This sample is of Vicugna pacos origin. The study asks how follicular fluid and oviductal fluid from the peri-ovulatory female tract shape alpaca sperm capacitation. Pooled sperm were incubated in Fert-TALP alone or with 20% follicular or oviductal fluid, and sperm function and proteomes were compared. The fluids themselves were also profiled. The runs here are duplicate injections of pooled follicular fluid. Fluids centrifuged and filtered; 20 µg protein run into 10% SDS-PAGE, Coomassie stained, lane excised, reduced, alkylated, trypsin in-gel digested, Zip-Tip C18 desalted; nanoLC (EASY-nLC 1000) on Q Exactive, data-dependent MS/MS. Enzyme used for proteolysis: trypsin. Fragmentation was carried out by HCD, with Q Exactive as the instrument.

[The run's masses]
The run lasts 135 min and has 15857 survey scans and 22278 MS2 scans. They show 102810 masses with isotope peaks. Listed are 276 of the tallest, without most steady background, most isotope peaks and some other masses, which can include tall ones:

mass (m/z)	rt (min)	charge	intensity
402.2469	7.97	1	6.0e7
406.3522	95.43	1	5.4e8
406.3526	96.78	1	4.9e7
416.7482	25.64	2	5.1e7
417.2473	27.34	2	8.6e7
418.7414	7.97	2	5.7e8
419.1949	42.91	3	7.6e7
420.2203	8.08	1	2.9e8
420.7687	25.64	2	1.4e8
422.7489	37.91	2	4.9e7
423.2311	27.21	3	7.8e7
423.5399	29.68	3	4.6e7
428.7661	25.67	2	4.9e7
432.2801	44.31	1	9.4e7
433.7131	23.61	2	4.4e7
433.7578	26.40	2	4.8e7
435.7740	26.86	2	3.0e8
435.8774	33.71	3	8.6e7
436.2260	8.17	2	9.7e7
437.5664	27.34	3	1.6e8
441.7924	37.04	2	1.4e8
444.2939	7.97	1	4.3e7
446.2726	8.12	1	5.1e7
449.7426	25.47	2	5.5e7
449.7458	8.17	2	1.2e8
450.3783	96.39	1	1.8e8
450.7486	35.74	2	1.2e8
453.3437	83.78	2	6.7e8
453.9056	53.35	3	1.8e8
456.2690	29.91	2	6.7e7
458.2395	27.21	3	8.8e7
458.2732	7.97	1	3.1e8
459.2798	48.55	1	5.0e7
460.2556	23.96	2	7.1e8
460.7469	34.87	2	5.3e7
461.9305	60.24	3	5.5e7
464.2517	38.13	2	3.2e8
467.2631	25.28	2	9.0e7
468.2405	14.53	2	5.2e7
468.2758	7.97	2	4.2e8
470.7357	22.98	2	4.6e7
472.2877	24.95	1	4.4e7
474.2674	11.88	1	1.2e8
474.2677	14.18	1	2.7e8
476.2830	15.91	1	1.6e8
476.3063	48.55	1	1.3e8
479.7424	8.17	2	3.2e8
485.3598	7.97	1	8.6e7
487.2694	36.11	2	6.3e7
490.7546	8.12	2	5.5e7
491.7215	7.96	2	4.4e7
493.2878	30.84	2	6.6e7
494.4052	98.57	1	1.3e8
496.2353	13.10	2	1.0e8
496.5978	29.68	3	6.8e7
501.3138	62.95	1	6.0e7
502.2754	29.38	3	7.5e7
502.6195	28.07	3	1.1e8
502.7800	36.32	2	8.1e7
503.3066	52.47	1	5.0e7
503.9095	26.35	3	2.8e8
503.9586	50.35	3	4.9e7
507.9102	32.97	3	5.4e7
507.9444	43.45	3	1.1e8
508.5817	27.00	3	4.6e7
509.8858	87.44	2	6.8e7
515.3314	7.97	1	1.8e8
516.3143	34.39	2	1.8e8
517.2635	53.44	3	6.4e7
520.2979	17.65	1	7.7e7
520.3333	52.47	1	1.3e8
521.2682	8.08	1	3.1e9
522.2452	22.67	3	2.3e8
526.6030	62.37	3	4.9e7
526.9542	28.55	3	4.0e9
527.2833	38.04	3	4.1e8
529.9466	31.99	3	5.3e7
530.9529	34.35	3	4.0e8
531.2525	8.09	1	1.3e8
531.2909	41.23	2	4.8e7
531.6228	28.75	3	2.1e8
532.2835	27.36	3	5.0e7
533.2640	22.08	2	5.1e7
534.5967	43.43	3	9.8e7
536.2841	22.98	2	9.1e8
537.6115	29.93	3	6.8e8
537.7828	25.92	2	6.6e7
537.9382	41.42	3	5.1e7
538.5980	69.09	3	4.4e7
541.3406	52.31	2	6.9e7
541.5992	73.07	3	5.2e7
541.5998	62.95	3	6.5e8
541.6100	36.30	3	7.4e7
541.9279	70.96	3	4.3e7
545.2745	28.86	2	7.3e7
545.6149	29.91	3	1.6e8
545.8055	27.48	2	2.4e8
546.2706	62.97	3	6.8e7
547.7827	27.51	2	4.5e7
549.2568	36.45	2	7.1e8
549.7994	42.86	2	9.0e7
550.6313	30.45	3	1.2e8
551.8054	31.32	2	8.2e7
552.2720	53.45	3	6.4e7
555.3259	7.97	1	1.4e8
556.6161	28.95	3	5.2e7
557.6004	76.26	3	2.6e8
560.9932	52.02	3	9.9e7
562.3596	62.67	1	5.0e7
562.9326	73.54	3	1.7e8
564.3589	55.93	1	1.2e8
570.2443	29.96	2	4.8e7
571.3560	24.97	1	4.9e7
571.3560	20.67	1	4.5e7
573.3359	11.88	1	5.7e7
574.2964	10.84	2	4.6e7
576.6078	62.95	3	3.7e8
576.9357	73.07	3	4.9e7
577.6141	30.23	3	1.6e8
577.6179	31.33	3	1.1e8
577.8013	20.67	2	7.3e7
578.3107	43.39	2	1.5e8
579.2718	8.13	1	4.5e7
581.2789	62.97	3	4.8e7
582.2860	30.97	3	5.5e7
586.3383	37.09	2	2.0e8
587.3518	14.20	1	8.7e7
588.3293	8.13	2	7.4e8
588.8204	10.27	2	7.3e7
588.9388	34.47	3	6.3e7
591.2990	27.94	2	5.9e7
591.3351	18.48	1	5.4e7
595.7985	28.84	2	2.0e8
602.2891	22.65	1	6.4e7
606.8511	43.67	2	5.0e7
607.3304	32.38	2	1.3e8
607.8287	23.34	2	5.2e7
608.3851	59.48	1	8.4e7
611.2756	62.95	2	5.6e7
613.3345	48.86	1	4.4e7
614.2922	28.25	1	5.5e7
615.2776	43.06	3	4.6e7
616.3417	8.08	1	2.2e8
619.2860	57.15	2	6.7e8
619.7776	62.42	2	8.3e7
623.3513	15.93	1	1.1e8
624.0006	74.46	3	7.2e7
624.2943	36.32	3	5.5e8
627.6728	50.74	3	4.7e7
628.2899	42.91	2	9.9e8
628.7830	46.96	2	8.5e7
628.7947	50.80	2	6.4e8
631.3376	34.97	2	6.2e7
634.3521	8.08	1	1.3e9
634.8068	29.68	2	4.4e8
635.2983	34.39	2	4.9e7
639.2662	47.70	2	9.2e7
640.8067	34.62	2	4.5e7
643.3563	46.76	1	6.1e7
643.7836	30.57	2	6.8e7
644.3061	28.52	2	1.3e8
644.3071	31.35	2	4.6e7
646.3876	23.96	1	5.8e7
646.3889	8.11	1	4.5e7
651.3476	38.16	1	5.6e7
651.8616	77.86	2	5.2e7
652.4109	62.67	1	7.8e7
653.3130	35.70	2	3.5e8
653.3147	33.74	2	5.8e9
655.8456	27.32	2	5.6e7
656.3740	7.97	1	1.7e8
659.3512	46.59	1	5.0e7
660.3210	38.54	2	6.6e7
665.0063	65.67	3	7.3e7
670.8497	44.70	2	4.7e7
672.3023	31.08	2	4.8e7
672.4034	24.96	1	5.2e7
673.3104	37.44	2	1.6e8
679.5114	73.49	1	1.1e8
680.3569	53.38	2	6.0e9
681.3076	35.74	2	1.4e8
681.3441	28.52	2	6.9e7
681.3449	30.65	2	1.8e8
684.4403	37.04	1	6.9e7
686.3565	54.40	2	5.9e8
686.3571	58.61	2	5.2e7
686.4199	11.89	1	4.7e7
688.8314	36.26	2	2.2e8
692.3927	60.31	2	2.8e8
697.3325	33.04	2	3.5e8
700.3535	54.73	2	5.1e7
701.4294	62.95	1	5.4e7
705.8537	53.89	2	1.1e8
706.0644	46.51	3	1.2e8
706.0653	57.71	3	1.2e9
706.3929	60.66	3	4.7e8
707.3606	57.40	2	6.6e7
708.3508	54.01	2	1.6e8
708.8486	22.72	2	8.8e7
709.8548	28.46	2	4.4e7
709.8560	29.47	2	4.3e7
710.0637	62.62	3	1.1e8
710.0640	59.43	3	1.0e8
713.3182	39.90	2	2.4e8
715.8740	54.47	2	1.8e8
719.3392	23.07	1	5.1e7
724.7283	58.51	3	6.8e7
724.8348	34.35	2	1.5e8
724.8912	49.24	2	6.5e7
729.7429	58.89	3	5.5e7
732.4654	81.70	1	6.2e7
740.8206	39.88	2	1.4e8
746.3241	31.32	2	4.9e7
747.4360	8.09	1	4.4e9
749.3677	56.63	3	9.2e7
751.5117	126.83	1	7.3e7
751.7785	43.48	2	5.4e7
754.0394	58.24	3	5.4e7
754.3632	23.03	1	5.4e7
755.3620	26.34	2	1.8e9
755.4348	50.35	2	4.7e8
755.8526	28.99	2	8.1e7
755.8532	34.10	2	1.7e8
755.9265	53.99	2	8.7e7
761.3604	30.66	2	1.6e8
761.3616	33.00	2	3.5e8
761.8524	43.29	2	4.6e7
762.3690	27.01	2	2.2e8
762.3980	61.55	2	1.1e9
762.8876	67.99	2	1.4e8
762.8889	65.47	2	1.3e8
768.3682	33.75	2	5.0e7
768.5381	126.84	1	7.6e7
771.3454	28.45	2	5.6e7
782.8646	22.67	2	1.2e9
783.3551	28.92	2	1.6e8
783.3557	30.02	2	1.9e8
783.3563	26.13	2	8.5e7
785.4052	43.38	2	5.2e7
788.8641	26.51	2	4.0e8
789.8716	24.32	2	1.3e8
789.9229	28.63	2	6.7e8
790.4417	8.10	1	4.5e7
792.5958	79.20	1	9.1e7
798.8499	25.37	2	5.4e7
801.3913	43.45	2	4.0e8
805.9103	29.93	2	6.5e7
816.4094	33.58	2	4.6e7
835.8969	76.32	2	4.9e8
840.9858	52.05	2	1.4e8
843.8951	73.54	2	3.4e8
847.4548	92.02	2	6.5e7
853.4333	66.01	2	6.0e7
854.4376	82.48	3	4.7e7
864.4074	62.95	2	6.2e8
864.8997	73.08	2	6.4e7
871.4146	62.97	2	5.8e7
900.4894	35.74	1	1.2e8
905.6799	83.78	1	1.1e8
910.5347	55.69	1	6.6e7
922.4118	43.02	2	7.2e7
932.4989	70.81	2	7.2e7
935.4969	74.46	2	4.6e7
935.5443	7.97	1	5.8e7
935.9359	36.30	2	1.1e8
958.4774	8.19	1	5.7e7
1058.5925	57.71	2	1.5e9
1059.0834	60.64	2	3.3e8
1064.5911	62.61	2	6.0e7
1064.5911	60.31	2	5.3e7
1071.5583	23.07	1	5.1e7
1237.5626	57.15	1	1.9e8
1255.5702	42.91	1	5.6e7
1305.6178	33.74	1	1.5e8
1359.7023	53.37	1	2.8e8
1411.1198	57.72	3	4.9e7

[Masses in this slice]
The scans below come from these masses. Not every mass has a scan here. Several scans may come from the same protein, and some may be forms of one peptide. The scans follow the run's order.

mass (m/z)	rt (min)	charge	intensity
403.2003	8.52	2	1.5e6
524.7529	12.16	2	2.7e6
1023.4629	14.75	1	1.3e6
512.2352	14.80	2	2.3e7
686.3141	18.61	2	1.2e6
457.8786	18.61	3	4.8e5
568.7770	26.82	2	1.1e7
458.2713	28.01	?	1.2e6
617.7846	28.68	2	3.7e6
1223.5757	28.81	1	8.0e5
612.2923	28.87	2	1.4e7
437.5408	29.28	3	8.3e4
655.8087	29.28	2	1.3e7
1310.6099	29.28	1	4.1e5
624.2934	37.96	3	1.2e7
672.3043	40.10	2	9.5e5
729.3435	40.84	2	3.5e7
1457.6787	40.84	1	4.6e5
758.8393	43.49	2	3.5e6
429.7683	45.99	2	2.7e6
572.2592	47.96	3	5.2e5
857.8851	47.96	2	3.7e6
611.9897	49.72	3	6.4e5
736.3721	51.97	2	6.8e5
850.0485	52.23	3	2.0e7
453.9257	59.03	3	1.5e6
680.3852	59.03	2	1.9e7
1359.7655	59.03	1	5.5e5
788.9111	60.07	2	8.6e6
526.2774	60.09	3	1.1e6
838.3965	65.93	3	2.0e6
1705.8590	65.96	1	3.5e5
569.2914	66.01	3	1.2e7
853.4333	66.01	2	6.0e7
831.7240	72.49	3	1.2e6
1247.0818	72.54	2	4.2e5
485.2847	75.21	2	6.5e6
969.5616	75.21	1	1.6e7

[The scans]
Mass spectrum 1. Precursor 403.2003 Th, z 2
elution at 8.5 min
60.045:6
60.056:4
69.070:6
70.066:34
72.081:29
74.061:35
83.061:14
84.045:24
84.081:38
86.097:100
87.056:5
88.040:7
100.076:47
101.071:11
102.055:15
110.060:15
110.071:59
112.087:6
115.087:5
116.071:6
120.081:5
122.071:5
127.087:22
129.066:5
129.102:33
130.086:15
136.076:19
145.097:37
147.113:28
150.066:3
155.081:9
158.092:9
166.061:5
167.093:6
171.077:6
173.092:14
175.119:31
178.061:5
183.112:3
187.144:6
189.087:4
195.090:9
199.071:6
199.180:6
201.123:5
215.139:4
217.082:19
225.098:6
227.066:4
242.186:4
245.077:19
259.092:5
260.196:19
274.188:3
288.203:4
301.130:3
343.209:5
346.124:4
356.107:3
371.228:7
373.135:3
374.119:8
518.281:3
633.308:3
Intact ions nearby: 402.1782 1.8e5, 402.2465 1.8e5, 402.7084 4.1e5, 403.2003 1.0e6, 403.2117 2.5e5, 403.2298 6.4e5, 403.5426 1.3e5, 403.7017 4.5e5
First choice: ATDEQ[+0.9840]LK (tentative)
Protein: Albumin (ALB, A0A6I9IHM8), if the peptide is right
Fragment assignments:
- 74.061: T immonium
- 84.045: E-18 immonium
- 84.081: K-17 immonium
- 86.097: L/I immonium
- 88.040: D immonium
- 102.055: E immonium
- 129.102: y1-18
- 130.086: y1-17
- 145.097: a2
- 147.113: y1
- 155.081: b2-18
- 173.092: b2
- 242.186: y2-18
- 260.196: y2
- 346.124: int(TDE)
- 356.107: int(DEQ[+0.9840]-18)
- 371.228: y3-18
- 374.119: int(DEQ[+0.9840])
- 518.281: y4
- 633.308: y5

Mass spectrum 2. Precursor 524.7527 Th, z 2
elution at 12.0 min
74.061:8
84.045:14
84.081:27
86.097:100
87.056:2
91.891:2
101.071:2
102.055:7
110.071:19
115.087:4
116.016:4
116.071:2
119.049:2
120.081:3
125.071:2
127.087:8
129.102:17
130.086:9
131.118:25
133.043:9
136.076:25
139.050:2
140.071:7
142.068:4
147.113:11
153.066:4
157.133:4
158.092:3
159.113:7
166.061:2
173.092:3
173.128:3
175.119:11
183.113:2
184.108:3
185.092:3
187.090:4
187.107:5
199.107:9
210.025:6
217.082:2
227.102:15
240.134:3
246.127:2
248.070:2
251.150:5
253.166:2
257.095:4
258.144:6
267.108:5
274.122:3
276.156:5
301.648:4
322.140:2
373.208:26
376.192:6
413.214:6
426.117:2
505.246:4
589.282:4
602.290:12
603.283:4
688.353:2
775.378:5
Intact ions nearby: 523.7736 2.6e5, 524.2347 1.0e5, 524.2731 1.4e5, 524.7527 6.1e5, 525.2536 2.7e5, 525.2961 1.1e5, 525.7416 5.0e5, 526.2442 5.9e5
First choice: LC[+57.0215]SVSEPEK (confident)
Protein: Albumin (ALB, A0A6I9IHM8)
Fragment assignments:
- 84.045: E-18 immonium
- 84.081: K-17 immonium
- 86.097: L/I immonium
- 102.055: E immonium
- 129.102: y1-18
- 130.086: y1-17
- 133.043: C(cam) immonium
- 147.113: y1
- 246.127: a2
- 258.144: y2-18
- 274.122: b2
- 276.156: y2
- 373.208: y3
- 589.282: y5
- 688.353: y6
- 775.378: y7

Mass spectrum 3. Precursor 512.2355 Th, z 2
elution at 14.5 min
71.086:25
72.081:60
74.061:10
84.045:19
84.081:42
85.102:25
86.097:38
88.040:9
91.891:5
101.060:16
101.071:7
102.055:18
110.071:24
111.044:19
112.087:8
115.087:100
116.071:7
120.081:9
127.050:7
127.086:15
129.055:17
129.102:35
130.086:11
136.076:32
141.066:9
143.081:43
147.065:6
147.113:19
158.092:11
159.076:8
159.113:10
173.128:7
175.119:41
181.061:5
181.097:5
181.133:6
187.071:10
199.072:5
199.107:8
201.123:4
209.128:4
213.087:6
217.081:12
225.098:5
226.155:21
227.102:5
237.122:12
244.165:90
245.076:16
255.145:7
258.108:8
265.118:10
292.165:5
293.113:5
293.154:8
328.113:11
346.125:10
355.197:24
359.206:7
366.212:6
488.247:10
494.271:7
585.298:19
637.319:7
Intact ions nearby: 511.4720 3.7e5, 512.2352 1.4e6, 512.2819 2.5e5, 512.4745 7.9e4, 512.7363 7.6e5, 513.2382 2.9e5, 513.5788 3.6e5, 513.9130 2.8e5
First choice: AADETYEPK (confident)
Protein: Albumin (ALB, A0A6I9IHM8)
Fragment assignments:
- 74.061: T immonium
- 84.045: E-18 immonium
- 84.081: K-17 immonium
- 88.040: D immonium
- 102.055: E immonium
- 115.087: a2
- 129.102: y1-18
- 130.086: y1-17
- 136.076: Y immonium
- 143.081: b2
- 147.113: y1
- 226.155: y2-18
- 244.165: y2
- 258.108: b3
- 328.113: int(DET-18)
- 346.125: int(DET)
- 355.197: y3-18
- 637.319: y5

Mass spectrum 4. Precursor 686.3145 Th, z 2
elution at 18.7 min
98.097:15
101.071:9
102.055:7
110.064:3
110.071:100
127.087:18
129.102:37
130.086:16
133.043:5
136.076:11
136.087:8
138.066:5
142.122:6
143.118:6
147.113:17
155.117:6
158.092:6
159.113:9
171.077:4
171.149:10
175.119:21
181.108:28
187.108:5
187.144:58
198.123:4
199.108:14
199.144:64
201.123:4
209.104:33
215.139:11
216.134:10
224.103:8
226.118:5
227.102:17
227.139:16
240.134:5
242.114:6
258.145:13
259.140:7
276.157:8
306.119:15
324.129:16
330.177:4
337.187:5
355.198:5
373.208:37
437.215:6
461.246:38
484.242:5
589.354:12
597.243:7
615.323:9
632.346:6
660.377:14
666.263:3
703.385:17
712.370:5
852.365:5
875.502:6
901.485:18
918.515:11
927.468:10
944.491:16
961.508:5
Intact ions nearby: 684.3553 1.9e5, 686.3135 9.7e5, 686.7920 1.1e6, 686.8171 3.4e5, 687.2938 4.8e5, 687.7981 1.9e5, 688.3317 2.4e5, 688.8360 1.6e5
Against scan 2, the neutral mass is about 323.12 Da heavier. Recurring here: scan 2's y1, y2 and y3. Moved by the same mass: scan 2's b2 to 597.243 (b5 here).
First choice: HADLC[+57.0215]SVSEPEK (confident)
Protein: Albumin (ALB, A0A6I9IHM8)
Fragment assignments:
- 102.055: E immonium
- 110.071: H immonium
- 129.102: y1-18
- 130.086: y1-17
- 133.043: C(cam) immonium
- 147.113: y1
- 181.108: a2
- 209.104: b2
- 258.145: y2-18
- 276.157: y2
- 306.119: b3-18
- 324.129: b3
- 355.198: y3-18
- 373.208: y3
- 437.215: b4
- 484.242: y4-18
- 597.243: b5
- 666.263: b6-18
- 852.365: b8-18

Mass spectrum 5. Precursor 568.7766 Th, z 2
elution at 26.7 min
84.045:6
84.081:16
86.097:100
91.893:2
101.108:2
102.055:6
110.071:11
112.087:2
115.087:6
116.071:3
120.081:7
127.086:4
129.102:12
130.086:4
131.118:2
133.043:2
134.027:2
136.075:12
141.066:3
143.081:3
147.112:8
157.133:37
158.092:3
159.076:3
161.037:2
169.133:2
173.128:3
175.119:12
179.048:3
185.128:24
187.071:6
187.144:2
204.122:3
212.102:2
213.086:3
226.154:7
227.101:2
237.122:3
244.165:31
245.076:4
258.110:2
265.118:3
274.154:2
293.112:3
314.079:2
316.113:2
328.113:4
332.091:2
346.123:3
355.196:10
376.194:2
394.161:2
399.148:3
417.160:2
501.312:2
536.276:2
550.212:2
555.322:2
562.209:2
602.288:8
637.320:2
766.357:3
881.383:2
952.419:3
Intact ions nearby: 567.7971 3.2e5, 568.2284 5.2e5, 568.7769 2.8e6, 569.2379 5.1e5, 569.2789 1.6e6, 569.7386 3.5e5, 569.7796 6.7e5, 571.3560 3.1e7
Relative to scan 3, the neutral mass is about 113.08 Da heavier. The peaks in common include that scan's y1, y2 and y5.
First choice: LAADETYEPK (confident)
Protein: Albumin (ALB, A0A6I9IHM8)
Fragment assignments:
- 84.045: E-18 immonium
- 84.081: K-17 immonium
- 86.097: L/I immonium
- 101.108: K immonium
- 102.055: E immonium
- 115.087: int(AA-28)
- 129.102: y1-18
- 130.086: y1-17
- 136.075: Y immonium
- 143.081: int(AA)
- 147.112: y1
- 157.133: a2
- 159.076: int(AD-28)
- 185.128: b2
- 187.071: int(AD)
- 226.154: y2-18
- 227.101: int(EP)
- 237.122: int(TY-28)
- 244.165: y2
- 245.076: int(DE)
- 258.110: int(AAD)
- 265.118: int(TY)
- 293.112: int(YE)
- 316.113: int(ADE)
- 328.113: int(DET-18)
- 346.123: int(DET)
- 355.196: y3-18
- 394.161: int(ETY)
- 417.160: int(ADET)
- 536.276: y4
- 637.320: y5
- 766.357: y6
- 881.383: y7
- 952.419: y8

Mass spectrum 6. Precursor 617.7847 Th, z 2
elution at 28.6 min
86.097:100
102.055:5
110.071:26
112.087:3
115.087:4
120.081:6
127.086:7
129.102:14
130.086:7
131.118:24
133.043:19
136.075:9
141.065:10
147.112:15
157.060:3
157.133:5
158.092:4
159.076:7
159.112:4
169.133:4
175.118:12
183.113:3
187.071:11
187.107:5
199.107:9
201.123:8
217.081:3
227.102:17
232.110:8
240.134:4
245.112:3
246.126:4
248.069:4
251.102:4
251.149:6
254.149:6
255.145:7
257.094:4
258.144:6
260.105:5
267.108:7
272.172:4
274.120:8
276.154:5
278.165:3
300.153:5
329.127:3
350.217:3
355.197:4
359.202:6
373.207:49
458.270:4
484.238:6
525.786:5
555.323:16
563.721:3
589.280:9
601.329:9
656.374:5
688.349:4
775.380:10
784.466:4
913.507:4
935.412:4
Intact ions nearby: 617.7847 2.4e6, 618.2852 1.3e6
Against scan 4, the neutral mass is about 137.06 Da lighter. The peaks in common include scan 4's y1, y2 and y3. Shifted by that mass: that scan's b3 to 187.071 (b2 here), b4 to 300.153 (b3 here).
First choice: ADLC[+57.0215]SVSEPEK (confident)
Protein: Albumin (ALB, A0A6I9IHM8)
Fragment assignments:
- 86.097: L/I immonium
- 102.055: E immonium
- 129.102: y1-18
- 130.086: y1-17
- 133.043: C(cam) immonium
- 147.112: y1
- 159.076: a2
- 159.112: int(SV-28)
- 187.071: b2
- 187.107: int(SV)
- 199.107: int(EP-28)
- 217.081: int(SE)
- 227.102: int(EP)
- 246.126: int(LC[+57.0215]-28)
- 248.069: int(C[+57.0215]S)
- 258.144: y2-18
- 274.120: int(LC[+57.0215])
- 276.154: y2
- 300.153: b3
- 355.197: y3-18
- 373.207: y3
- 484.238: y4-18
- 589.280: y5
- 688.349: y6
- 775.380: y7
- 935.412: y8

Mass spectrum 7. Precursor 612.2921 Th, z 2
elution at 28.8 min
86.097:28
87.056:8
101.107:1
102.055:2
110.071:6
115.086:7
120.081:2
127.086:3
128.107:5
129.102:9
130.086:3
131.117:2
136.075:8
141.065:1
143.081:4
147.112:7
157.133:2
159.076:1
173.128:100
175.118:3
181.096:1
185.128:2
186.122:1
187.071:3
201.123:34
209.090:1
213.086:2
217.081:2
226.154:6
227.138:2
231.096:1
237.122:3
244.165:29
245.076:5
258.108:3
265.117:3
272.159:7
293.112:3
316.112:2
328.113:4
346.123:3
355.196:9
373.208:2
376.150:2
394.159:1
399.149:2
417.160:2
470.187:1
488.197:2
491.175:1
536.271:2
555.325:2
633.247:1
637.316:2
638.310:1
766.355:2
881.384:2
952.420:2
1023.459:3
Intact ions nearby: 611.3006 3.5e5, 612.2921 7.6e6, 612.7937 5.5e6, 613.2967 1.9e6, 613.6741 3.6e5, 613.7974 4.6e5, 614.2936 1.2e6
Compared with scan 5, this peptide measures about 87.03 Da heavier. The peaks in common include scan 5's y1, y2, y4, y5, y6, y7 and y8. Shifted by that mass: that scan's b2 to 272.159 (b3 here).
First choice: SLAADETYEPK (confident)
Protein: Albumin (ALB, A0A6I9IHM8)
Fragment assignments:
- 86.097: L/I immonium
- 101.107: K immonium
- 102.055: E immonium
- 115.086: int(AA-28)
- 129.102: y1-18
- 130.086: y1-17
- 136.075: Y immonium
- 143.081: int(AA)
- 147.112: y1
- 157.133: int(LA-28)
- 159.076: int(AD-28)
- 173.128: a2
- 185.128: int(LA)
- 187.071: int(AD)
- 201.123: b2
- 213.086: int(ET-18)
- 217.081: int(DE-28)
- 226.154: y2-18
- 227.138: y2-17
- 231.096: int(ET)
- 237.122: int(TY-28)
- 244.165: y2
- 245.076: int(DE)
- 258.108: int(AAD)
- 265.117: int(TY)
- 272.159: b3
- 293.112: int(YE)
- 316.112: int(ADE)
- 328.113: int(DET-18)
- 346.123: int(DET)
- 355.196: y3-18
- 373.208: y3
- 376.150: int(ETY-18)
- 394.159: int(ETY)
- 417.160: int(ADET)
- 536.271: y4
- 637.316: y5
- 766.355: y6
- 881.384: y7
- 952.420: y8
- 1023.459: y9

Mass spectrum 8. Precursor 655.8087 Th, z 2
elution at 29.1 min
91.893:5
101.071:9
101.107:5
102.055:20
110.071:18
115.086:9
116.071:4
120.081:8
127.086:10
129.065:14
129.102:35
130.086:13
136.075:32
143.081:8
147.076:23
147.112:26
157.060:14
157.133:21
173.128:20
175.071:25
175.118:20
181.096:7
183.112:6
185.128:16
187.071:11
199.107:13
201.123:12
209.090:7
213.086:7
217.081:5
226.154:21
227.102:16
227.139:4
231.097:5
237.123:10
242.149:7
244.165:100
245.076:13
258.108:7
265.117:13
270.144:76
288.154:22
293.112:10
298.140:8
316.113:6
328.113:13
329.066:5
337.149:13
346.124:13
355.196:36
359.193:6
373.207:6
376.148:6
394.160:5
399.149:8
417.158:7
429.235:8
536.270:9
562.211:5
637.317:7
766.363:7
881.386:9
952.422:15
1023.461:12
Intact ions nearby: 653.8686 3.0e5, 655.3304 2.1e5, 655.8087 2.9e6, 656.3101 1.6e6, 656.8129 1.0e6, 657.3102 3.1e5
Relative to scan 7, this peptide measures about 87.03 Da heavier. Recurring here: scan 7's y2, y3, y4, y5, y6, y7, y8 and y9. Shifted by that mass: scan 7's b2 to 288.154 (b3 here), b3 to 359.193 (b4 here).
First choice: SSLAADETYEPK (confident)
Protein: Albumin (ALB, A0A6I9IHM8)
Fragment assignments:
- 101.107: K immonium
- 102.055: E immonium
- 115.086: int(AA-28)
- 129.102: y1-18
- 130.086: y1-17
- 136.075: Y immonium
- 143.081: int(AA)
- 147.076: a2
- 147.112: y1
- 157.060: b2-18
- 157.133: int(LA-28)
- 173.128: int(SL-28)
- 175.071: b2
- 183.112: int(SL-18)
- 185.128: int(LA)
- 187.071: int(AD)
- 199.107: int(EP-28)
- 201.123: int(SL)
- 209.090: int(EP-18)
- 213.086: int(ET-18)
- 217.081: int(DE-28)
- 226.154: y2-18
- 227.102: int(EP)
- 227.139: y2-17
- 231.097: int(ET)
- 237.123: int(TY-28)
- 244.165: y2
- 245.076: int(DE)
- 258.108: int(AAD)
- 265.117: int(TY)
- 270.144: b3-18
- 288.154: b3
- 293.112: int(YE)
- 316.113: int(ADE)
- 328.113: int(DET-18)
- 346.124: int(DET)
- 355.196: y3-18
- 359.193: b4
- 373.207: y3
- 376.148: int(ETY-18)
- 394.160: int(ETY)
- 417.158: int(ADET)
- 536.270: y4
- 637.317: y5
- 766.363: y6
- 881.386: y7
- 952.422: y8
- 1023.461: y9

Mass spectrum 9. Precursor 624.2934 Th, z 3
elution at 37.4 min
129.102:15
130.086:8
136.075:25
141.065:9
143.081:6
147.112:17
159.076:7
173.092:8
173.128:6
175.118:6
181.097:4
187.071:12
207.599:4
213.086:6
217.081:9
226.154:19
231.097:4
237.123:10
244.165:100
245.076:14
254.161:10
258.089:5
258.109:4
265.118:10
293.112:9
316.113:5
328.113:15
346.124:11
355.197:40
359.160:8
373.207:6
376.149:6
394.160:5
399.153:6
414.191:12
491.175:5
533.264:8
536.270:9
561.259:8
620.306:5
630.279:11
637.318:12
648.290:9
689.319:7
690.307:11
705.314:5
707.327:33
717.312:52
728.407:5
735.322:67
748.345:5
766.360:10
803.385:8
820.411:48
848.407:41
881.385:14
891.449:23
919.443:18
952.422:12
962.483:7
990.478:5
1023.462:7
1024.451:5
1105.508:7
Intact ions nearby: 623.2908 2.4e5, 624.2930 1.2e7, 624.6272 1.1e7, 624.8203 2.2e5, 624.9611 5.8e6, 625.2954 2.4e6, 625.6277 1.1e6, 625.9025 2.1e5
Against scan 8, the neutral mass is about 560.26 Da heavier. Shared peaks include scan 8's y2, y3, y4, y5, y6, y7, y8 and y9. Moved by the same mass: that scan's b2 to 735.322 (b6 here), b3 to 848.407 (b7 here), b4 to 919.443 (b8 here).
First choice: RPC[+57.0215]FSSLAADETYEPK (confident)
Protein: Albumin (ALB, A0A6I9IHM8)
Fragment assignments:
- 129.102: y1-18
- 130.086: y1-17
- 136.075: Y immonium
- 143.081: int(AA)
- 147.112: y1
- 159.076: int(AD-28)
- 187.071: int(AD)
- 207.599: b3^2+
- 213.086: int(ET-18)
- 217.081: int(DE-28)
- 226.154: y2-18
- 231.097: int(ET)
- 237.123: int(TY-28)
- 244.165: y2
- 245.076: int(DE)
- 254.161: b2
- 258.089: int(PC[+57.0215])
- 258.109: int(AAD)
- 265.118: int(TY)
- 293.112: int(YE)
- 316.113: int(ADE)
- 328.113: int(DET-18)
- 346.124: int(DET)
- 355.197: y3-18
- 359.160: b6-18^2+
- 373.207: y3
- 376.149: int(ETY-18)
- 394.160: int(ETY)
- 414.191: b3
- 533.264: a4
- 536.270: y4
- 561.259: b4
- 630.279: b5-18
- 637.318: y5
- 648.290: b5
- 707.327: a6
- 717.312: b6-18
- 735.322: b6
- 748.345: y6-18
- 766.360: y6
- 820.411: a7
- 848.407: b7
- 881.385: y7
- 891.449: a8
- 919.443: b8
- 952.422: y8
- 962.483: a9
- 990.478: b9
- 1023.462: y9
- 1105.508: b10

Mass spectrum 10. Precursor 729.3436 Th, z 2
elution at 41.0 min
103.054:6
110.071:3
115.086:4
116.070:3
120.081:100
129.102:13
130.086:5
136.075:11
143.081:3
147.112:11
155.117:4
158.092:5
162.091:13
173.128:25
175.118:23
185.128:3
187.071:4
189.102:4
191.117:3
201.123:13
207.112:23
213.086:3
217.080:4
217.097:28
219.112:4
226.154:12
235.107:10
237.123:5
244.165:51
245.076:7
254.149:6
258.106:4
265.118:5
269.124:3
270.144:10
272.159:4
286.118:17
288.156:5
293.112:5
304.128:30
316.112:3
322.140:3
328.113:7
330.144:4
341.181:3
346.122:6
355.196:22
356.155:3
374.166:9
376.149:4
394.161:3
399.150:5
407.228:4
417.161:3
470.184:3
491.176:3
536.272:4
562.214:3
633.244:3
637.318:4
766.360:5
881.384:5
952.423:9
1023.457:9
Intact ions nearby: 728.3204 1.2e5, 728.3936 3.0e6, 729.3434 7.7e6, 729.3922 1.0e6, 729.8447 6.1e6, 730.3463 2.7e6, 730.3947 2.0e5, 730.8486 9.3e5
Compared with scan 8, the neutral mass is about 147.07 Da heavier. The peaks in common include that scan's y1, y2, y4, y5, y6, y7, y8 and y9. Moved by the same mass: that scan's b2 to 322.140 (b3 here).
First choice: FSSLAADETYEPK (confident)
Protein: Albumin (ALB, A0A6I9IHM8)
Fragment assignments:
- 115.086: int(AA-28)
- 120.081: F immonium
- 129.102: y1-18
- 130.086: y1-17
- 136.075: Y immonium
- 143.081: int(AA)
- 147.112: y1
- 173.128: int(SL-28)
- 185.128: int(LA)
- 187.071: int(AD)
- 201.123: int(SL)
- 207.112: a2
- 217.080: int(DE-28)
- 217.097: b2-18
- 226.154: y2-18
- 235.107: b2
- 237.123: int(TY-28)
- 244.165: y2
- 245.076: int(DE)
- 254.149: int(SLA-18)
- 258.106: int(AAD)
- 265.118: int(TY)
- 270.144: int(SSL-18)
- 272.159: int(SLA)
- 288.156: int(SSL)
- 293.112: int(YE)
- 304.128: b3-18
- 316.112: int(ADE)
- 322.140: b3
- 328.113: int(DET-18)
- 346.122: int(DET)
- 355.196: y3-18
- 376.149: int(ETY-18)
- 394.161: int(ETY)
- 417.161: int(ADET)
- 536.272: y4
- 637.318: y5
- 766.360: y6
- 881.384: y7
- 952.423: y8
- 1023.457: y9

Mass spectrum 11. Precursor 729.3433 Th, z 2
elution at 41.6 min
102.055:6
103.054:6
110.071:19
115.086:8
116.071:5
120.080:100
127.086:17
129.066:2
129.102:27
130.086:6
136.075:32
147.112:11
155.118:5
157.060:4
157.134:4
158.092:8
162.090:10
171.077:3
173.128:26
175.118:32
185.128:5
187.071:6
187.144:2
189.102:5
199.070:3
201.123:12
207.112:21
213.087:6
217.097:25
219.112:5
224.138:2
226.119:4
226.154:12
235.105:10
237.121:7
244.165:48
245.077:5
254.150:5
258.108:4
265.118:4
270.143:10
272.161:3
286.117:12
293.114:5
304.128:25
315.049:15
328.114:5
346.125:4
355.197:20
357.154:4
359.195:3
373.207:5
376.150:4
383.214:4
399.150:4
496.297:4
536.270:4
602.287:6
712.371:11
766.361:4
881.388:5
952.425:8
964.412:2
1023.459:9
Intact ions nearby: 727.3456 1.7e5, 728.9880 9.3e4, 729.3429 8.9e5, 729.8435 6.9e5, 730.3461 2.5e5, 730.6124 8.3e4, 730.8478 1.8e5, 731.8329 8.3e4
Same precursor as scan 10. The peaks in common include scan 10's b2, y1, y2, y4, y6, y7, y8 and y9.
First choice: FSSLAADETYEPK (confident)
Protein: Albumin (ALB, A0A6I9IHM8)
Fragment assignments:
- 102.055: E immonium
- 120.080: F immonium
- 129.102: y1-18
- 130.086: y1-17
- 136.075: Y immonium
- 147.112: y1
- 157.134: int(LA-28)
- 173.128: int(SL-28)
- 185.128: int(LA)
- 187.071: int(AD)
- 201.123: int(SL)
- 207.112: a2
- 217.097: b2-18
- 226.154: y2-18
- 235.105: b2
- 237.121: int(TY-28)
- 244.165: y2
- 245.077: int(DE)
- 254.150: int(SLA-18)
- 258.108: int(AAD)
- 265.118: int(TY)
- 272.161: int(SLA)
- 293.114: int(YE)
- 304.128: b3-18
- 328.114: int(DET-18)
- 346.125: int(DET)
- 355.197: y3-18
- 359.195: int(SSLA)
- 373.207: y3
- 536.270: y4
- 766.361: y6
- 881.388: y7
- 952.425: y8
- 1023.459: y9

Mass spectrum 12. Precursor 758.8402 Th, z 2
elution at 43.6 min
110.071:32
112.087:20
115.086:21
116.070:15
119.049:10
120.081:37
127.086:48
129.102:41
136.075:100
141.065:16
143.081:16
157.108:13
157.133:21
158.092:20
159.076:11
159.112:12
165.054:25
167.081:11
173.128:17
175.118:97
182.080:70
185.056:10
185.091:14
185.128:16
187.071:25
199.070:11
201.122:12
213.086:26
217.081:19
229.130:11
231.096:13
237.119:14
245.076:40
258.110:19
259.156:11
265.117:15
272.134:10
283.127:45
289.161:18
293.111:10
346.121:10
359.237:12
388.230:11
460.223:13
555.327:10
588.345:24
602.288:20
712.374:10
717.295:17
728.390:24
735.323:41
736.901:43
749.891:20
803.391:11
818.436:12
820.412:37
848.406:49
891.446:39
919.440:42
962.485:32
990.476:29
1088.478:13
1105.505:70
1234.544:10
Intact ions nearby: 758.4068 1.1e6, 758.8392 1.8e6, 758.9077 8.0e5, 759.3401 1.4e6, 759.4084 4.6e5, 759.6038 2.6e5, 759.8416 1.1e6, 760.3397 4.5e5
Compared with scan 9, this peptide measures about 354.19 Da lighter. Shared peaks include scan 9's b6, b7, b8, b9 and b10. Moved by the same mass: scan 9's y4 to 182.080 (y1 here), y5 to 283.127 (y2 here).
First choice: RPC[+57.0215]FSSLAADETY (confident)
Protein: Albumin (ALB, A0A6I9IHM8)
Fragment assignments:
- 112.087: R-17 immonium
- 120.081: F immonium
- 136.075: Y immonium
- 182.080: y1
- 265.117: y2-18
- 283.127: y2
- 346.121: int(DET)
- 460.223: b8^2+
- 735.323: b6
- 820.412: a7
- 848.406: b7
- 891.446: a8
- 919.440: b8
- 962.485: a9
- 990.476: b9
- 1088.478: b10-17
- 1105.505: b10
- 1234.544: b11

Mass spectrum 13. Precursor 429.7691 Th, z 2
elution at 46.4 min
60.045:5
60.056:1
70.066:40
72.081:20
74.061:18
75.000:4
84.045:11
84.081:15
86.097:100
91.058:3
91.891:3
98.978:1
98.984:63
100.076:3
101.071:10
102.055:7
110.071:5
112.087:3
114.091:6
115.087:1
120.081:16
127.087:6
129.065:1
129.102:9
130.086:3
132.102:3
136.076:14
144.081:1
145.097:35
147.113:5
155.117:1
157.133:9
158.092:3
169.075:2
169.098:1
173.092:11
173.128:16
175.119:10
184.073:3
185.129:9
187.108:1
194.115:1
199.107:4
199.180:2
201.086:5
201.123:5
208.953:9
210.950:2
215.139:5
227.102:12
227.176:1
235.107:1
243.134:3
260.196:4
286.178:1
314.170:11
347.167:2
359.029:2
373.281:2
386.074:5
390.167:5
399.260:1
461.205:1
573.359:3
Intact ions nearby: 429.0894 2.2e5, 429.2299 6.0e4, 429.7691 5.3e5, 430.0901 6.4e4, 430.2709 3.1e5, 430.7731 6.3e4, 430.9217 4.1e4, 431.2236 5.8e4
First choice: TALAELLK (tentative)
Protein: Albumin (ALB, A0A6I9IHM8), if the peptide is right
Fragment assignments:
- 74.061: a1
- 84.045: E-18 immonium
- 84.081: K-17 immonium
- 86.097: L/I immonium
- 102.055: E immonium
- 129.102: y1-18
- 130.086: y1-17
- 145.097: a2
- 147.113: y1
- 173.092: b2
- 260.196: y2
- 286.178: b3
- 314.170: int(LAE)
- 373.281: y3
- 573.359: y5

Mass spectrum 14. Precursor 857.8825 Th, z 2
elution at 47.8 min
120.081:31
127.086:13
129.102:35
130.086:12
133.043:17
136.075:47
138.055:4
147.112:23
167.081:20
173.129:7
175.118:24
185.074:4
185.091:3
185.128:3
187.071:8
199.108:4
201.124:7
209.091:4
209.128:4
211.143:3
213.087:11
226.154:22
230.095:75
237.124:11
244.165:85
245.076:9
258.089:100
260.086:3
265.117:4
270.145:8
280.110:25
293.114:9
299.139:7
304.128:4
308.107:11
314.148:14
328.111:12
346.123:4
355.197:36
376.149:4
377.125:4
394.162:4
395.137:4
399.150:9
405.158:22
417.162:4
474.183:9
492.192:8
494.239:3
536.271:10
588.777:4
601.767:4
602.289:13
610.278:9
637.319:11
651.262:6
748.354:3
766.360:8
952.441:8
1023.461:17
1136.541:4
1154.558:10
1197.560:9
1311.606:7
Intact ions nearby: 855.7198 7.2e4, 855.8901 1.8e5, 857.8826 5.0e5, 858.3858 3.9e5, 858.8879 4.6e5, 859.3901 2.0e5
Compared with scan 9, the neutral mass is about 156.11 Da lighter. The peaks in common include that scan's y1, y2, y4, y5, y6 and y9. Shifted by that mass: scan 9's b3 to 258.089 (b2 here), b4 to 405.158 (b3 here), b5 to 492.192 (b4 here).
First choice: PC[+57.0215]FSSLAADETYEPK (confident)
Protein: Albumin (ALB, A0A6I9IHM8)
Fragment assignments:
- 120.081: F immonium
- 129.102: y1-18
- 130.086: y1-17
- 133.043: C(cam) immonium
- 136.075: Y immonium
- 147.112: y1
- 173.129: int(SL-28)
- 185.128: int(LA)
- 187.071: int(AD)
- 201.124: int(SL)
- 226.154: y2-18
- 230.095: a2
- 237.124: int(TY-28)
- 244.165: y2
- 245.076: int(DE)
- 258.089: b2
- 265.117: int(TY)
- 280.110: int(C[+57.0215]F-28)
- 293.114: int(YE)
- 308.107: int(C[+57.0215]F)
- 328.111: int(DET-18)
- 346.123: int(DET)
- 355.197: y3-18
- 376.149: int(ETY-18)
- 377.125: int(C[+57.0215]FS-18)
- 394.162: int(ETY)
- 395.137: int(C[+57.0215]FS)
- 405.158: b3
- 417.162: int(ADET)
- 474.183: b4-18
- 492.192: b4
- 536.271: y4
- 637.319: y5
- 748.354: y6-18
- 766.360: y6
- 1023.461: y9
- 1136.541: y10

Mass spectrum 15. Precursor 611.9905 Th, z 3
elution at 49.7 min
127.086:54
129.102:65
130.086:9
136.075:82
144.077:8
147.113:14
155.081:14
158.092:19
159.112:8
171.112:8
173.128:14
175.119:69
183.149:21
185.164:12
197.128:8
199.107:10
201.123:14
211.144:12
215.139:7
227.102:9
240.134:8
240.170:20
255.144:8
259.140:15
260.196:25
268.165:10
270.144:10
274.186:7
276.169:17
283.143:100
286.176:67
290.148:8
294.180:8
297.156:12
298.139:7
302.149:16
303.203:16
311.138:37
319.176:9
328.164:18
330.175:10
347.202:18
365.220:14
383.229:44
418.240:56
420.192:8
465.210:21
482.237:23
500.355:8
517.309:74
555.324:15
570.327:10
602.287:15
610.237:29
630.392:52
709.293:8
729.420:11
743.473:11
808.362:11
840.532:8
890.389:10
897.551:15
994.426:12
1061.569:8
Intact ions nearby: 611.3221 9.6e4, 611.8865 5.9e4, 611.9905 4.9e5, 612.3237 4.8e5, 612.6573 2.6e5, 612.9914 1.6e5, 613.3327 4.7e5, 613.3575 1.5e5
First choice: KEGC[+57.0215]FSVEGPLLVAATR (confident)
Protein: Albumin (ALB, A0A6I9IHM8)
Fragment assignments:
- 158.092: y1-17
- 175.119: y1
- 240.134: b2-18
- 259.140: y2-17
- 268.165: int(GPL)
- 276.169: y2
- 297.156: b3-18
- 298.139: b3-17
- 330.175: y3-17
- 347.202: y3
- 418.240: y4
- 517.309: y5
- 630.392: y6
- 709.293: b6
- 743.473: y7
- 808.362: b7
- 840.532: y8
- 897.551: y9
- 994.426: b9

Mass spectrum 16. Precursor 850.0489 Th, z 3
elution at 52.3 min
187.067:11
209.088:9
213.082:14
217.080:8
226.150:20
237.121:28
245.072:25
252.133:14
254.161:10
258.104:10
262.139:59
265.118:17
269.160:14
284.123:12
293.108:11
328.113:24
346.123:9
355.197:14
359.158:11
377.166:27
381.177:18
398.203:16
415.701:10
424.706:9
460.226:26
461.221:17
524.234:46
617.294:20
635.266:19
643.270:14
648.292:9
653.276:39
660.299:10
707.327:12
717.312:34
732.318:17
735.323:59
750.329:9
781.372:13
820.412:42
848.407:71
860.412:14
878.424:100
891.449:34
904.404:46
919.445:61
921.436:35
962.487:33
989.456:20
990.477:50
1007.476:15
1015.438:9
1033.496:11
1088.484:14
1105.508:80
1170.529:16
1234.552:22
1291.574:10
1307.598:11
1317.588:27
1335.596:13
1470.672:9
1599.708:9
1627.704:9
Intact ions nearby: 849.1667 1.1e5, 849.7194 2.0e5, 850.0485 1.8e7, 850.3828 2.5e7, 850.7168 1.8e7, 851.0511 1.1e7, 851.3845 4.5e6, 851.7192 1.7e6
Against scan 9, the neutral mass is about 677.27 Da heavier. Shared peaks include scan 9's b2, b5, b6, b7, b8, b9 and b10. Moved by the same mass: scan 9's y2 to 921.436 (y7 here).
First choice: RPC[+57.0215]FSSLAADETYEPK[+43.0058]EFDDK (leaning)
Protein: Albumin (ALB, A0A6I9IHM8), if the peptide is right
Fragment assignments:
- 237.121: int(TY-28)
- 254.161: b2
- 262.139: y2
- 265.118: int(TY)
- 269.160: int(PK[+43.0058])
- 328.113: int(DET-18)
- 346.123: int(DET)
- 359.158: y3-18
- 377.166: y3
- 398.203: int(EPK[+43.0058])
- 415.701: b7-18^2+
- 424.706: b7^2+
- 460.226: b8^2+
- 461.221: y7^2+
- 524.234: y4
- 635.266: y5-18
- 648.292: b5
- 653.276: y5
- 660.299: int(PK[+43.0058]EFD)
- 707.327: a6
- 717.312: b6-18
- 735.323: b6
- 820.412: a7
- 848.407: b7
- 891.449: a8
- 904.404: y7-17
- 919.445: b8
- 921.436: y7
- 962.487: a9
- 990.477: b9
- 1088.484: b10-17
- 1105.508: b10
- 1234.552: b11
- 1307.598: a12
- 1317.588: b12-18
- 1335.596: b12
- 1599.708: a14
- 1627.704: b14

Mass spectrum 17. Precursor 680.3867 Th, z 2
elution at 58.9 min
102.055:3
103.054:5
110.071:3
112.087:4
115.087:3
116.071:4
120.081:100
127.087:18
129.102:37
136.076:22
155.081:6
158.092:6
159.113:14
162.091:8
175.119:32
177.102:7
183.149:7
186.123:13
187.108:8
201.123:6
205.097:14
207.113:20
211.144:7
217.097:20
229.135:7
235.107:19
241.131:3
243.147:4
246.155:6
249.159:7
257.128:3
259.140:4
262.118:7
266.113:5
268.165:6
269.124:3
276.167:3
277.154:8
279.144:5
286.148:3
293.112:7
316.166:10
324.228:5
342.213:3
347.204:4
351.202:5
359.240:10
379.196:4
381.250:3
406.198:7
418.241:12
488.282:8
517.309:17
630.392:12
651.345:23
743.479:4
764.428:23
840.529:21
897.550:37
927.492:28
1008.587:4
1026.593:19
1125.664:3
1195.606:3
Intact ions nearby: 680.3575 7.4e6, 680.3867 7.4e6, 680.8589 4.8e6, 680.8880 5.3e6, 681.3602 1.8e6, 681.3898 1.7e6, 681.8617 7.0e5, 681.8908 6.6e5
Against scan 15, the neutral mass is about 474.19 Da lighter. Shared peaks include that scan's y2, y3, y4, y5, y6, y7, y8 and y9. Shifted by that mass: scan 15's b6 to 235.107 (b2 here).
First choice: FSVEGPLLVAATR (confident)
Protein: Albumin (ALB, A0A6I9IHM8)
Fragment assignments:
- 102.055: E immonium
- 112.087: R-17 immonium
- 120.081: F immonium
- 127.087: int(GP-28)
- 155.081: int(GP)
- 158.092: y1-17
- 159.113: int(SV-28)
- 175.119: y1
- 183.149: int(PL-28)
- 187.108: int(SV)
- 207.113: a2
- 211.144: int(PL)
- 217.097: b2-18
- 235.107: b2
- 259.140: y2-17
- 268.165: int(GPL)
- 276.167: y2
- 316.166: b3-18
- 324.228: int(PLL)
- 347.204: y3
- 381.250: int(GPLL)
- 418.241: y4
- 517.309: y5
- 630.392: y6
- 743.479: y7
- 840.529: y8
- 897.550: y9
- 1008.587: y10-18
- 1026.593: y10
- 1125.664: y11

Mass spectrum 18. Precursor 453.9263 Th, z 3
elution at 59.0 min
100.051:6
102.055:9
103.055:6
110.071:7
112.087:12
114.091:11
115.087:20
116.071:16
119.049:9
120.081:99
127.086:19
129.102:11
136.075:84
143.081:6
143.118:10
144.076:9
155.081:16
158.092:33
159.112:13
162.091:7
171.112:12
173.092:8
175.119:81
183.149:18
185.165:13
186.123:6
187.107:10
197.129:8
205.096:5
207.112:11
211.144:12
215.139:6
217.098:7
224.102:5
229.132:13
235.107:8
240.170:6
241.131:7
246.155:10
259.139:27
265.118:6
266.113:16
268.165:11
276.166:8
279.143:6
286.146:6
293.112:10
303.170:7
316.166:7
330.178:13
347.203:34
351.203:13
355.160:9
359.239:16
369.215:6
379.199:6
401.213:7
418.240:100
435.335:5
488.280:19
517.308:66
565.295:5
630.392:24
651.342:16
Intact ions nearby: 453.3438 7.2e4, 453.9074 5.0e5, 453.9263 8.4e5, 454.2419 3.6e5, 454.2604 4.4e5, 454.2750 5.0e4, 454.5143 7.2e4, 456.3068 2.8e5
The same neutral mass as scan 17, in a different charge state and at about the same time. The peaks in common include scan 17's b2, y1, y2, y3, y4, y5 and y6.
First choice: FSVEGPLLVAATR (confident)
Protein: Albumin (ALB, A0A6I9IHM8)
Fragment assignments:
- 102.055: E immonium
- 112.087: R-17 immonium
- 115.087: int(AA-28)
- 120.081: F immonium
- 127.086: int(GP-28)
- 143.081: int(AA)
- 143.118: int(VA-28)
- 155.081: int(GP)
- 158.092: y1-17
- 159.112: int(SV-28)
- 171.112: int(VA)
- 173.092: int(AT)
- 175.119: y1
- 183.149: int(PL-28)
- 187.107: int(SV)
- 207.112: a2
- 211.144: int(PL)
- 217.098: b2-18
- 235.107: b2
- 259.139: y2-17
- 268.165: int(GPL)
- 276.166: y2
- 316.166: b3-18
- 330.178: y3-17
- 347.203: y3
- 401.213: y4-17
- 418.240: y4
- 517.308: y5
- 630.392: y6

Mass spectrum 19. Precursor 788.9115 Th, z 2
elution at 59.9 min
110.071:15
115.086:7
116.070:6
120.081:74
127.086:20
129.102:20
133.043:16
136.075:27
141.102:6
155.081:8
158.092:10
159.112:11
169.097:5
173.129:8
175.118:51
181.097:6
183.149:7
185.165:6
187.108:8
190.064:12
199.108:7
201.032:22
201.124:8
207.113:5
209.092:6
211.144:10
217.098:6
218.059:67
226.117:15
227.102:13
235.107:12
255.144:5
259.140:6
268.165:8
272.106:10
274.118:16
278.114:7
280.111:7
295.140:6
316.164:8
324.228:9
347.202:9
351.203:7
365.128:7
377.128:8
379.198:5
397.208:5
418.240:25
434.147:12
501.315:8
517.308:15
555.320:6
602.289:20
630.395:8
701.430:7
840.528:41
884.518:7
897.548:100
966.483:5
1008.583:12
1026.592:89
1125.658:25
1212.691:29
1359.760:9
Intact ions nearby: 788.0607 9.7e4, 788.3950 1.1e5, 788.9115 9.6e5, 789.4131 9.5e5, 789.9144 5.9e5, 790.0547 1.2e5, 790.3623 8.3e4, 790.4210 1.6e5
Compared with scan 17, the neutral mass is about 217.05 Da heavier. Recurring here: scan 17's y3, y4, y5, y6, y8, y9, y10 and y11.
First choice: GC[+57.0215]FSVEGPLLVAATR (confident)
Protein: Albumin (ALB, A0A6I9IHM8)
Fragment assignments:
- 120.081: F immonium
- 127.086: int(GP-28)
- 133.043: C(cam) immonium
- 155.081: int(GP)
- 158.092: y1-17
- 159.112: int(SV-28)
- 169.097: int(SV-18)
- 175.118: y1
- 183.149: int(PL-28)
- 187.108: int(SV)
- 190.064: a2
- 207.113: int(FS-28)
- 211.144: int(PL)
- 217.098: int(FS-18)
- 218.059: b2
- 235.107: int(FS)
- 259.140: y2-17
- 268.165: int(GPL)
- 324.228: int(PLL)
- 347.202: y3
- 365.128: b3
- 397.208: int(EGPL)
- 418.240: y4
- 434.147: b4-18
- 517.308: y5
- 630.395: y6
- 840.528: y8
- 897.548: y9
- 1008.583: y10-18
- 1026.592: y10
- 1125.658: y11
- 1212.691: y12
- 1359.760: y13

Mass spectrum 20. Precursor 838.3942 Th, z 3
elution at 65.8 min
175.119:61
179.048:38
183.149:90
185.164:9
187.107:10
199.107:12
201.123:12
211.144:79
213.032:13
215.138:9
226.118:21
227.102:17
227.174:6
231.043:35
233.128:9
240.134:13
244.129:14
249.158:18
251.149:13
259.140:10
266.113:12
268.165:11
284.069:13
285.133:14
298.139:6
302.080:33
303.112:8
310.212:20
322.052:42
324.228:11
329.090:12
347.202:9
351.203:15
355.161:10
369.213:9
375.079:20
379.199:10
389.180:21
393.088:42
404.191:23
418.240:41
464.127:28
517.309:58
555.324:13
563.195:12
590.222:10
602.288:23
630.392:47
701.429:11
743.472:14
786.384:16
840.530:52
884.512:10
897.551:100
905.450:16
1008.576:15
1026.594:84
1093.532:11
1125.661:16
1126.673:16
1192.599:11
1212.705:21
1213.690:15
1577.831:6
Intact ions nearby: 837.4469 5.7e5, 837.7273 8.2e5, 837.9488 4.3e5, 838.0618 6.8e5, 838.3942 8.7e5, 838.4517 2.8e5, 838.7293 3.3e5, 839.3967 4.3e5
First choice: C[+57.0215]C[+57.0215]AAVDKEGC[+57.0215]FSVEGPLLVAATR via the M+3 peak (fairly confident)
Protein: Albumin (ALB, A0A6I9IHM8)
Fragment assignments:
- 175.119: y1
- 226.118: int(AAT-18)
- 244.129: int(AAT)
- 259.140: y2-17
- 268.165: int(GPL)
- 303.112: int(C[+57.0215]AA)
- 324.228: int(PLL)
- 347.202: y3
- 418.240: y4
- 517.309: y5
- 630.392: y6
- 743.472: y7
- 840.530: y8
- 897.551: y9
- 1008.576: y10-18
- 1026.594: y10
- 1125.661: y11
- 1126.673: y11 iso1

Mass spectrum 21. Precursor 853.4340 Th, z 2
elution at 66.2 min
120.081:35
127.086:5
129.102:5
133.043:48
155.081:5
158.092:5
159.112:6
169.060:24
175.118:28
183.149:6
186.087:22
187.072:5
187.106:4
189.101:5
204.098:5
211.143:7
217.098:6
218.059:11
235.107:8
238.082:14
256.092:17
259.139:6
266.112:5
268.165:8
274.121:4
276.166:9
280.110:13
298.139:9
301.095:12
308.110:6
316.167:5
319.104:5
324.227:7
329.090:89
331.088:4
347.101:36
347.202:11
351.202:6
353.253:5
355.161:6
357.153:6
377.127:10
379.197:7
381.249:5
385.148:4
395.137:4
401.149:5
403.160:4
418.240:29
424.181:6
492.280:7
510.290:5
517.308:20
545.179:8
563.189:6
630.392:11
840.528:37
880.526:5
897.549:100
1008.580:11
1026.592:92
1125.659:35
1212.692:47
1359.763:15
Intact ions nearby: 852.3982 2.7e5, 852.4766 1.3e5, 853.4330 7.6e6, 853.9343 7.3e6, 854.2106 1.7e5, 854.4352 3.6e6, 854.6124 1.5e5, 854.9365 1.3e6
Relative to scan 15, this peptide measures about 128.10 Da lighter. The peaks in common include scan 15's y1, y2, y3, y4, y5, y6, y8 and y9.
First choice: EGC[+57.0215]FSVEGPLLVAATR (confident)
Protein: Albumin (ALB, A0A6I9IHM8)
Fragment assignments:
- 120.081: F immonium
- 127.086: int(GP-28)
- 133.043: C(cam) immonium
- 155.081: int(GP)
- 158.092: y1-17
- 159.112: int(SV-28)
- 169.060: b2-18
- 175.118: y1
- 183.149: int(PL-28)
- 187.072: b2
- 187.106: int(SV)
- 211.143: int(PL)
- 217.098: int(FS-18)
- 218.059: int(GC[+57.0215])
- 235.107: int(FS)
- 259.139: y2-17
- 268.165: int(GPL)
- 276.166: y2
- 319.104: a3
- 324.227: int(PLL)
- 329.090: b3-18
- 347.101: b3
- 347.202: y3
- 377.127: int(C[+57.0215]FS-18)
- 381.249: int(GPLL)
- 395.137: int(C[+57.0215]FS)
- 418.240: y4
- 517.308: y5
- 563.189: b5-18
- 630.392: y6
- 840.528: y8
- 880.526: y9-17
- 897.549: y9
- 1008.580: y10-18
- 1026.592: y10
- 1125.659: y11
- 1212.692: y12
- 1359.763: y13

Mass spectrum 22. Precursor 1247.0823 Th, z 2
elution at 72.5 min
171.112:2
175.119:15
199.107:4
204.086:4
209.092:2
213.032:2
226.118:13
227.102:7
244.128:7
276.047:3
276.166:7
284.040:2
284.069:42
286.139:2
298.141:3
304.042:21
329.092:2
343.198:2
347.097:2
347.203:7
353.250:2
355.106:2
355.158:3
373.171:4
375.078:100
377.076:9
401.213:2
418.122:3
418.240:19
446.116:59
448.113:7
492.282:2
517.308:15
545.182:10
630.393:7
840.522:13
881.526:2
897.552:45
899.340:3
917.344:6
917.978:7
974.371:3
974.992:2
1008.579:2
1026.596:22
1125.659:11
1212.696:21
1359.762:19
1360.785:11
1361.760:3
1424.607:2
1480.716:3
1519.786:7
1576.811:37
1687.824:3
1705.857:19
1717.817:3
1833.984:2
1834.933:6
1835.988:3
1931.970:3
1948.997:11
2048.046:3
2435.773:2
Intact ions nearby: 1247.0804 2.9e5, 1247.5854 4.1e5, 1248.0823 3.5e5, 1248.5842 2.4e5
Compared with scan 15, this peptide measures about 659.20 Da heavier. Shared peaks include scan 15's y1, y2, y3, y4, y5, y6, y8 and y9.
First choice: C[+39.9949]C[+57.0215]AAVDKEGC[+57.0215]FSVEGPLLVAATR (fairly confident)
Protein: Albumin (ALB, A0A6I9IHM8)
Fragment assignments:
- 171.112: int(AV)
- 175.119: y1
- 244.128: int(DK)
- 276.047: a2
- 276.166: y2
- 286.139: int(AVD)
- 304.042: b2
- 343.198: int(VDK)
- 347.203: y3
- 355.158: int(DKE-18)
- 373.171: int(DKE)
- 375.078: b3
- 401.213: y4-17
- 418.122: a4
- 418.240: y4
- 446.116: b4
- 517.308: y5
- 545.182: b5
- 630.393: y6
- 840.522: y8
- 897.552: y9
- 899.340: b8-18
- 917.344: b8
- 974.371: b9
- 974.992: y18^2+
- 1008.579: y10-18
- 1026.596: y10
- 1125.659: y11
- 1212.696: y12
- 1359.762: y13
- 1519.786: y14
- 1576.811: y15
- 1705.857: y16
- 2048.046: y19

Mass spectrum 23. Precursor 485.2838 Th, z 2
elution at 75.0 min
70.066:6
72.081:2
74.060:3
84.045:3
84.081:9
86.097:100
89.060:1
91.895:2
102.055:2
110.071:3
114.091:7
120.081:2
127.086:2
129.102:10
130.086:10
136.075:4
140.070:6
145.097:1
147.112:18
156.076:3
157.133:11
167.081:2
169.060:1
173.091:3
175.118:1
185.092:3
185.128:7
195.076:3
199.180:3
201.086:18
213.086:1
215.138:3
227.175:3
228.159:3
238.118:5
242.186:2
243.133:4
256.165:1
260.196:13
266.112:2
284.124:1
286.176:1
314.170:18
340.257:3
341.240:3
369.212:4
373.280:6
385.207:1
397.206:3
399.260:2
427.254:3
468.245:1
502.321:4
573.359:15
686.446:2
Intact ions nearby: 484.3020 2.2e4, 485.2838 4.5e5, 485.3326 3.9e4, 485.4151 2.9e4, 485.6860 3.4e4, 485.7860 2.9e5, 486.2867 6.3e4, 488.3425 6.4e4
First choice: [-17.0265]-QTALAELLK (confident)
Protein: Albumin (ALB, A0A6I9IHM8)
Fragment assignments:
- 74.060: T immonium
- 84.045: a1
- 84.081: K-17 immonium
- 86.097: L/I immonium
- 102.055: E immonium
- 129.102: y1-18
- 130.086: y1-17
- 145.097: int(TA-28)
- 147.112: y1
- 157.133: int(AL-28)
- 173.091: int(TA)
- 185.092: a2
- 185.128: int(AL)
- 195.076: b2-18
- 199.180: int(LL-28)
- 201.086: int(AE)
- 213.086: b2
- 215.138: int(EL-28)
- 227.175: int(LL)
- 242.186: y2-18
- 243.133: int(EL)
- 256.165: int(ALA)
- 260.196: y2
- 266.112: b3-18
- 284.124: b3
- 286.176: int(TAL)
- 314.170: int(LAE)
- 369.212: a4
- 373.280: y3
- 385.207: int(ALAE)
- 397.206: b4
- 427.254: int(LAEL)
- 468.245: b5
- 502.321: y4
- 573.359: y5
- 686.446: y6

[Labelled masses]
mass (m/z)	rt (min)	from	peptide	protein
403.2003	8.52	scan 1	ATDEQ[+0.9840]LK (uncertain)	ALB, if the peptide is right
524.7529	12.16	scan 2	LC[+57.0215]SVSEPEK	ALB
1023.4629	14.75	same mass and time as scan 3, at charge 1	AADETYEPK	ALB
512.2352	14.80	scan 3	AADETYEPK	ALB
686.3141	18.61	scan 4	HADLC[+57.0215]SVSEPEK	ALB
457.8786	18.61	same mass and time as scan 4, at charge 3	HADLC[+57.0215]SVSEPEK	ALB
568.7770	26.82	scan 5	LAADETYEPK	ALB
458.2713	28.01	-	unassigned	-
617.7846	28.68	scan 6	ADLC[+57.0215]SVSEPEK	ALB
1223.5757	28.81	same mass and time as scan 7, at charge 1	SLAADETYEPK	ALB
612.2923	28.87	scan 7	SLAADETYEPK	ALB
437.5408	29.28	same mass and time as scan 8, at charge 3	SSLAADETYEPK	ALB
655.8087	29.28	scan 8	SSLAADETYEPK	ALB
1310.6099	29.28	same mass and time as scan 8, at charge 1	SSLAADETYEPK	ALB
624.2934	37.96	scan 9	RPC[+57.0215]FSSLAADETYEPK	ALB
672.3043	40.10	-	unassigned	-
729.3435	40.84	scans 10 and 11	FSSLAADETYEPK	ALB
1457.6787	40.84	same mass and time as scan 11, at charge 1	FSSLAADETYEPK	ALB
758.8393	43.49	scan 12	RPC[+57.0215]FSSLAADETY	ALB
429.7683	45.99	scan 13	TALAELLK (uncertain)	ALB, if the peptide is right
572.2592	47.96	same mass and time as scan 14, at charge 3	PC[+57.0215]FSSLAADETYEPK	ALB
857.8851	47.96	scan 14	PC[+57.0215]FSSLAADETYEPK	ALB
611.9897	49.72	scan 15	KEGC[+57.0215]FSVEGPLLVAATR	ALB
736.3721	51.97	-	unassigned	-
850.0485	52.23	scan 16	RPC[+57.0215]FSSLAADETYEPK[+43.0058]EFDDK (uncertain)	ALB, if the peptide is right
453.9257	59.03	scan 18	FSVEGPLLVAATR	ALB
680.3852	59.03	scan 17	FSVEGPLLVAATR	ALB
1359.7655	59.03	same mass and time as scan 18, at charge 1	FSVEGPLLVAATR	ALB
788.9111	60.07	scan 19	GC[+57.0215]FSVEGPLLVAATR	ALB
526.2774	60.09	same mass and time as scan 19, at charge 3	GC[+57.0215]FSVEGPLLVAATR	ALB
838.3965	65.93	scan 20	C[+57.0215]C[+57.0215]AAVDKEGC[+57.0215]FSVEGPLLVAATR via the M+3 peak	ALB
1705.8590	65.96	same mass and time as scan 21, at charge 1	EGC[+57.0215]FSVEGPLLVAATR	ALB
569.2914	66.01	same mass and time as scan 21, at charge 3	EGC[+57.0215]FSVEGPLLVAATR	ALB
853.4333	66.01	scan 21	EGC[+57.0215]FSVEGPLLVAATR	ALB
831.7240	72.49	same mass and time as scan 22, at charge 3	C[+39.9949]C[+57.0215]AAVDKEGC[+57.0215]FSVEGPLLVAATR	ALB
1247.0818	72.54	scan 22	C[+39.9949]C[+57.0215]AAVDKEGC[+57.0215]FSVEGPLLVAATR	ALB
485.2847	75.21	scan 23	[-17.0265]-QTALAELLK	ALB
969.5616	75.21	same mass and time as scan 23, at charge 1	[-17.0265]-QTALAELLK	ALB

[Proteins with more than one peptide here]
- Scans 2, 3, 4, 5, 6, 7, 8, 9, 10, 11, 12, 14, 15, 17, 18, 19, 20, 21, 22 and 23: 17 peptides of Albumin (ALB, A0A6I9IHM8). These scans cover residues 508-523, 533-544, 549-557 and 581-603 of its 607 residues. Scans 1, 13 and 16 may belong here too.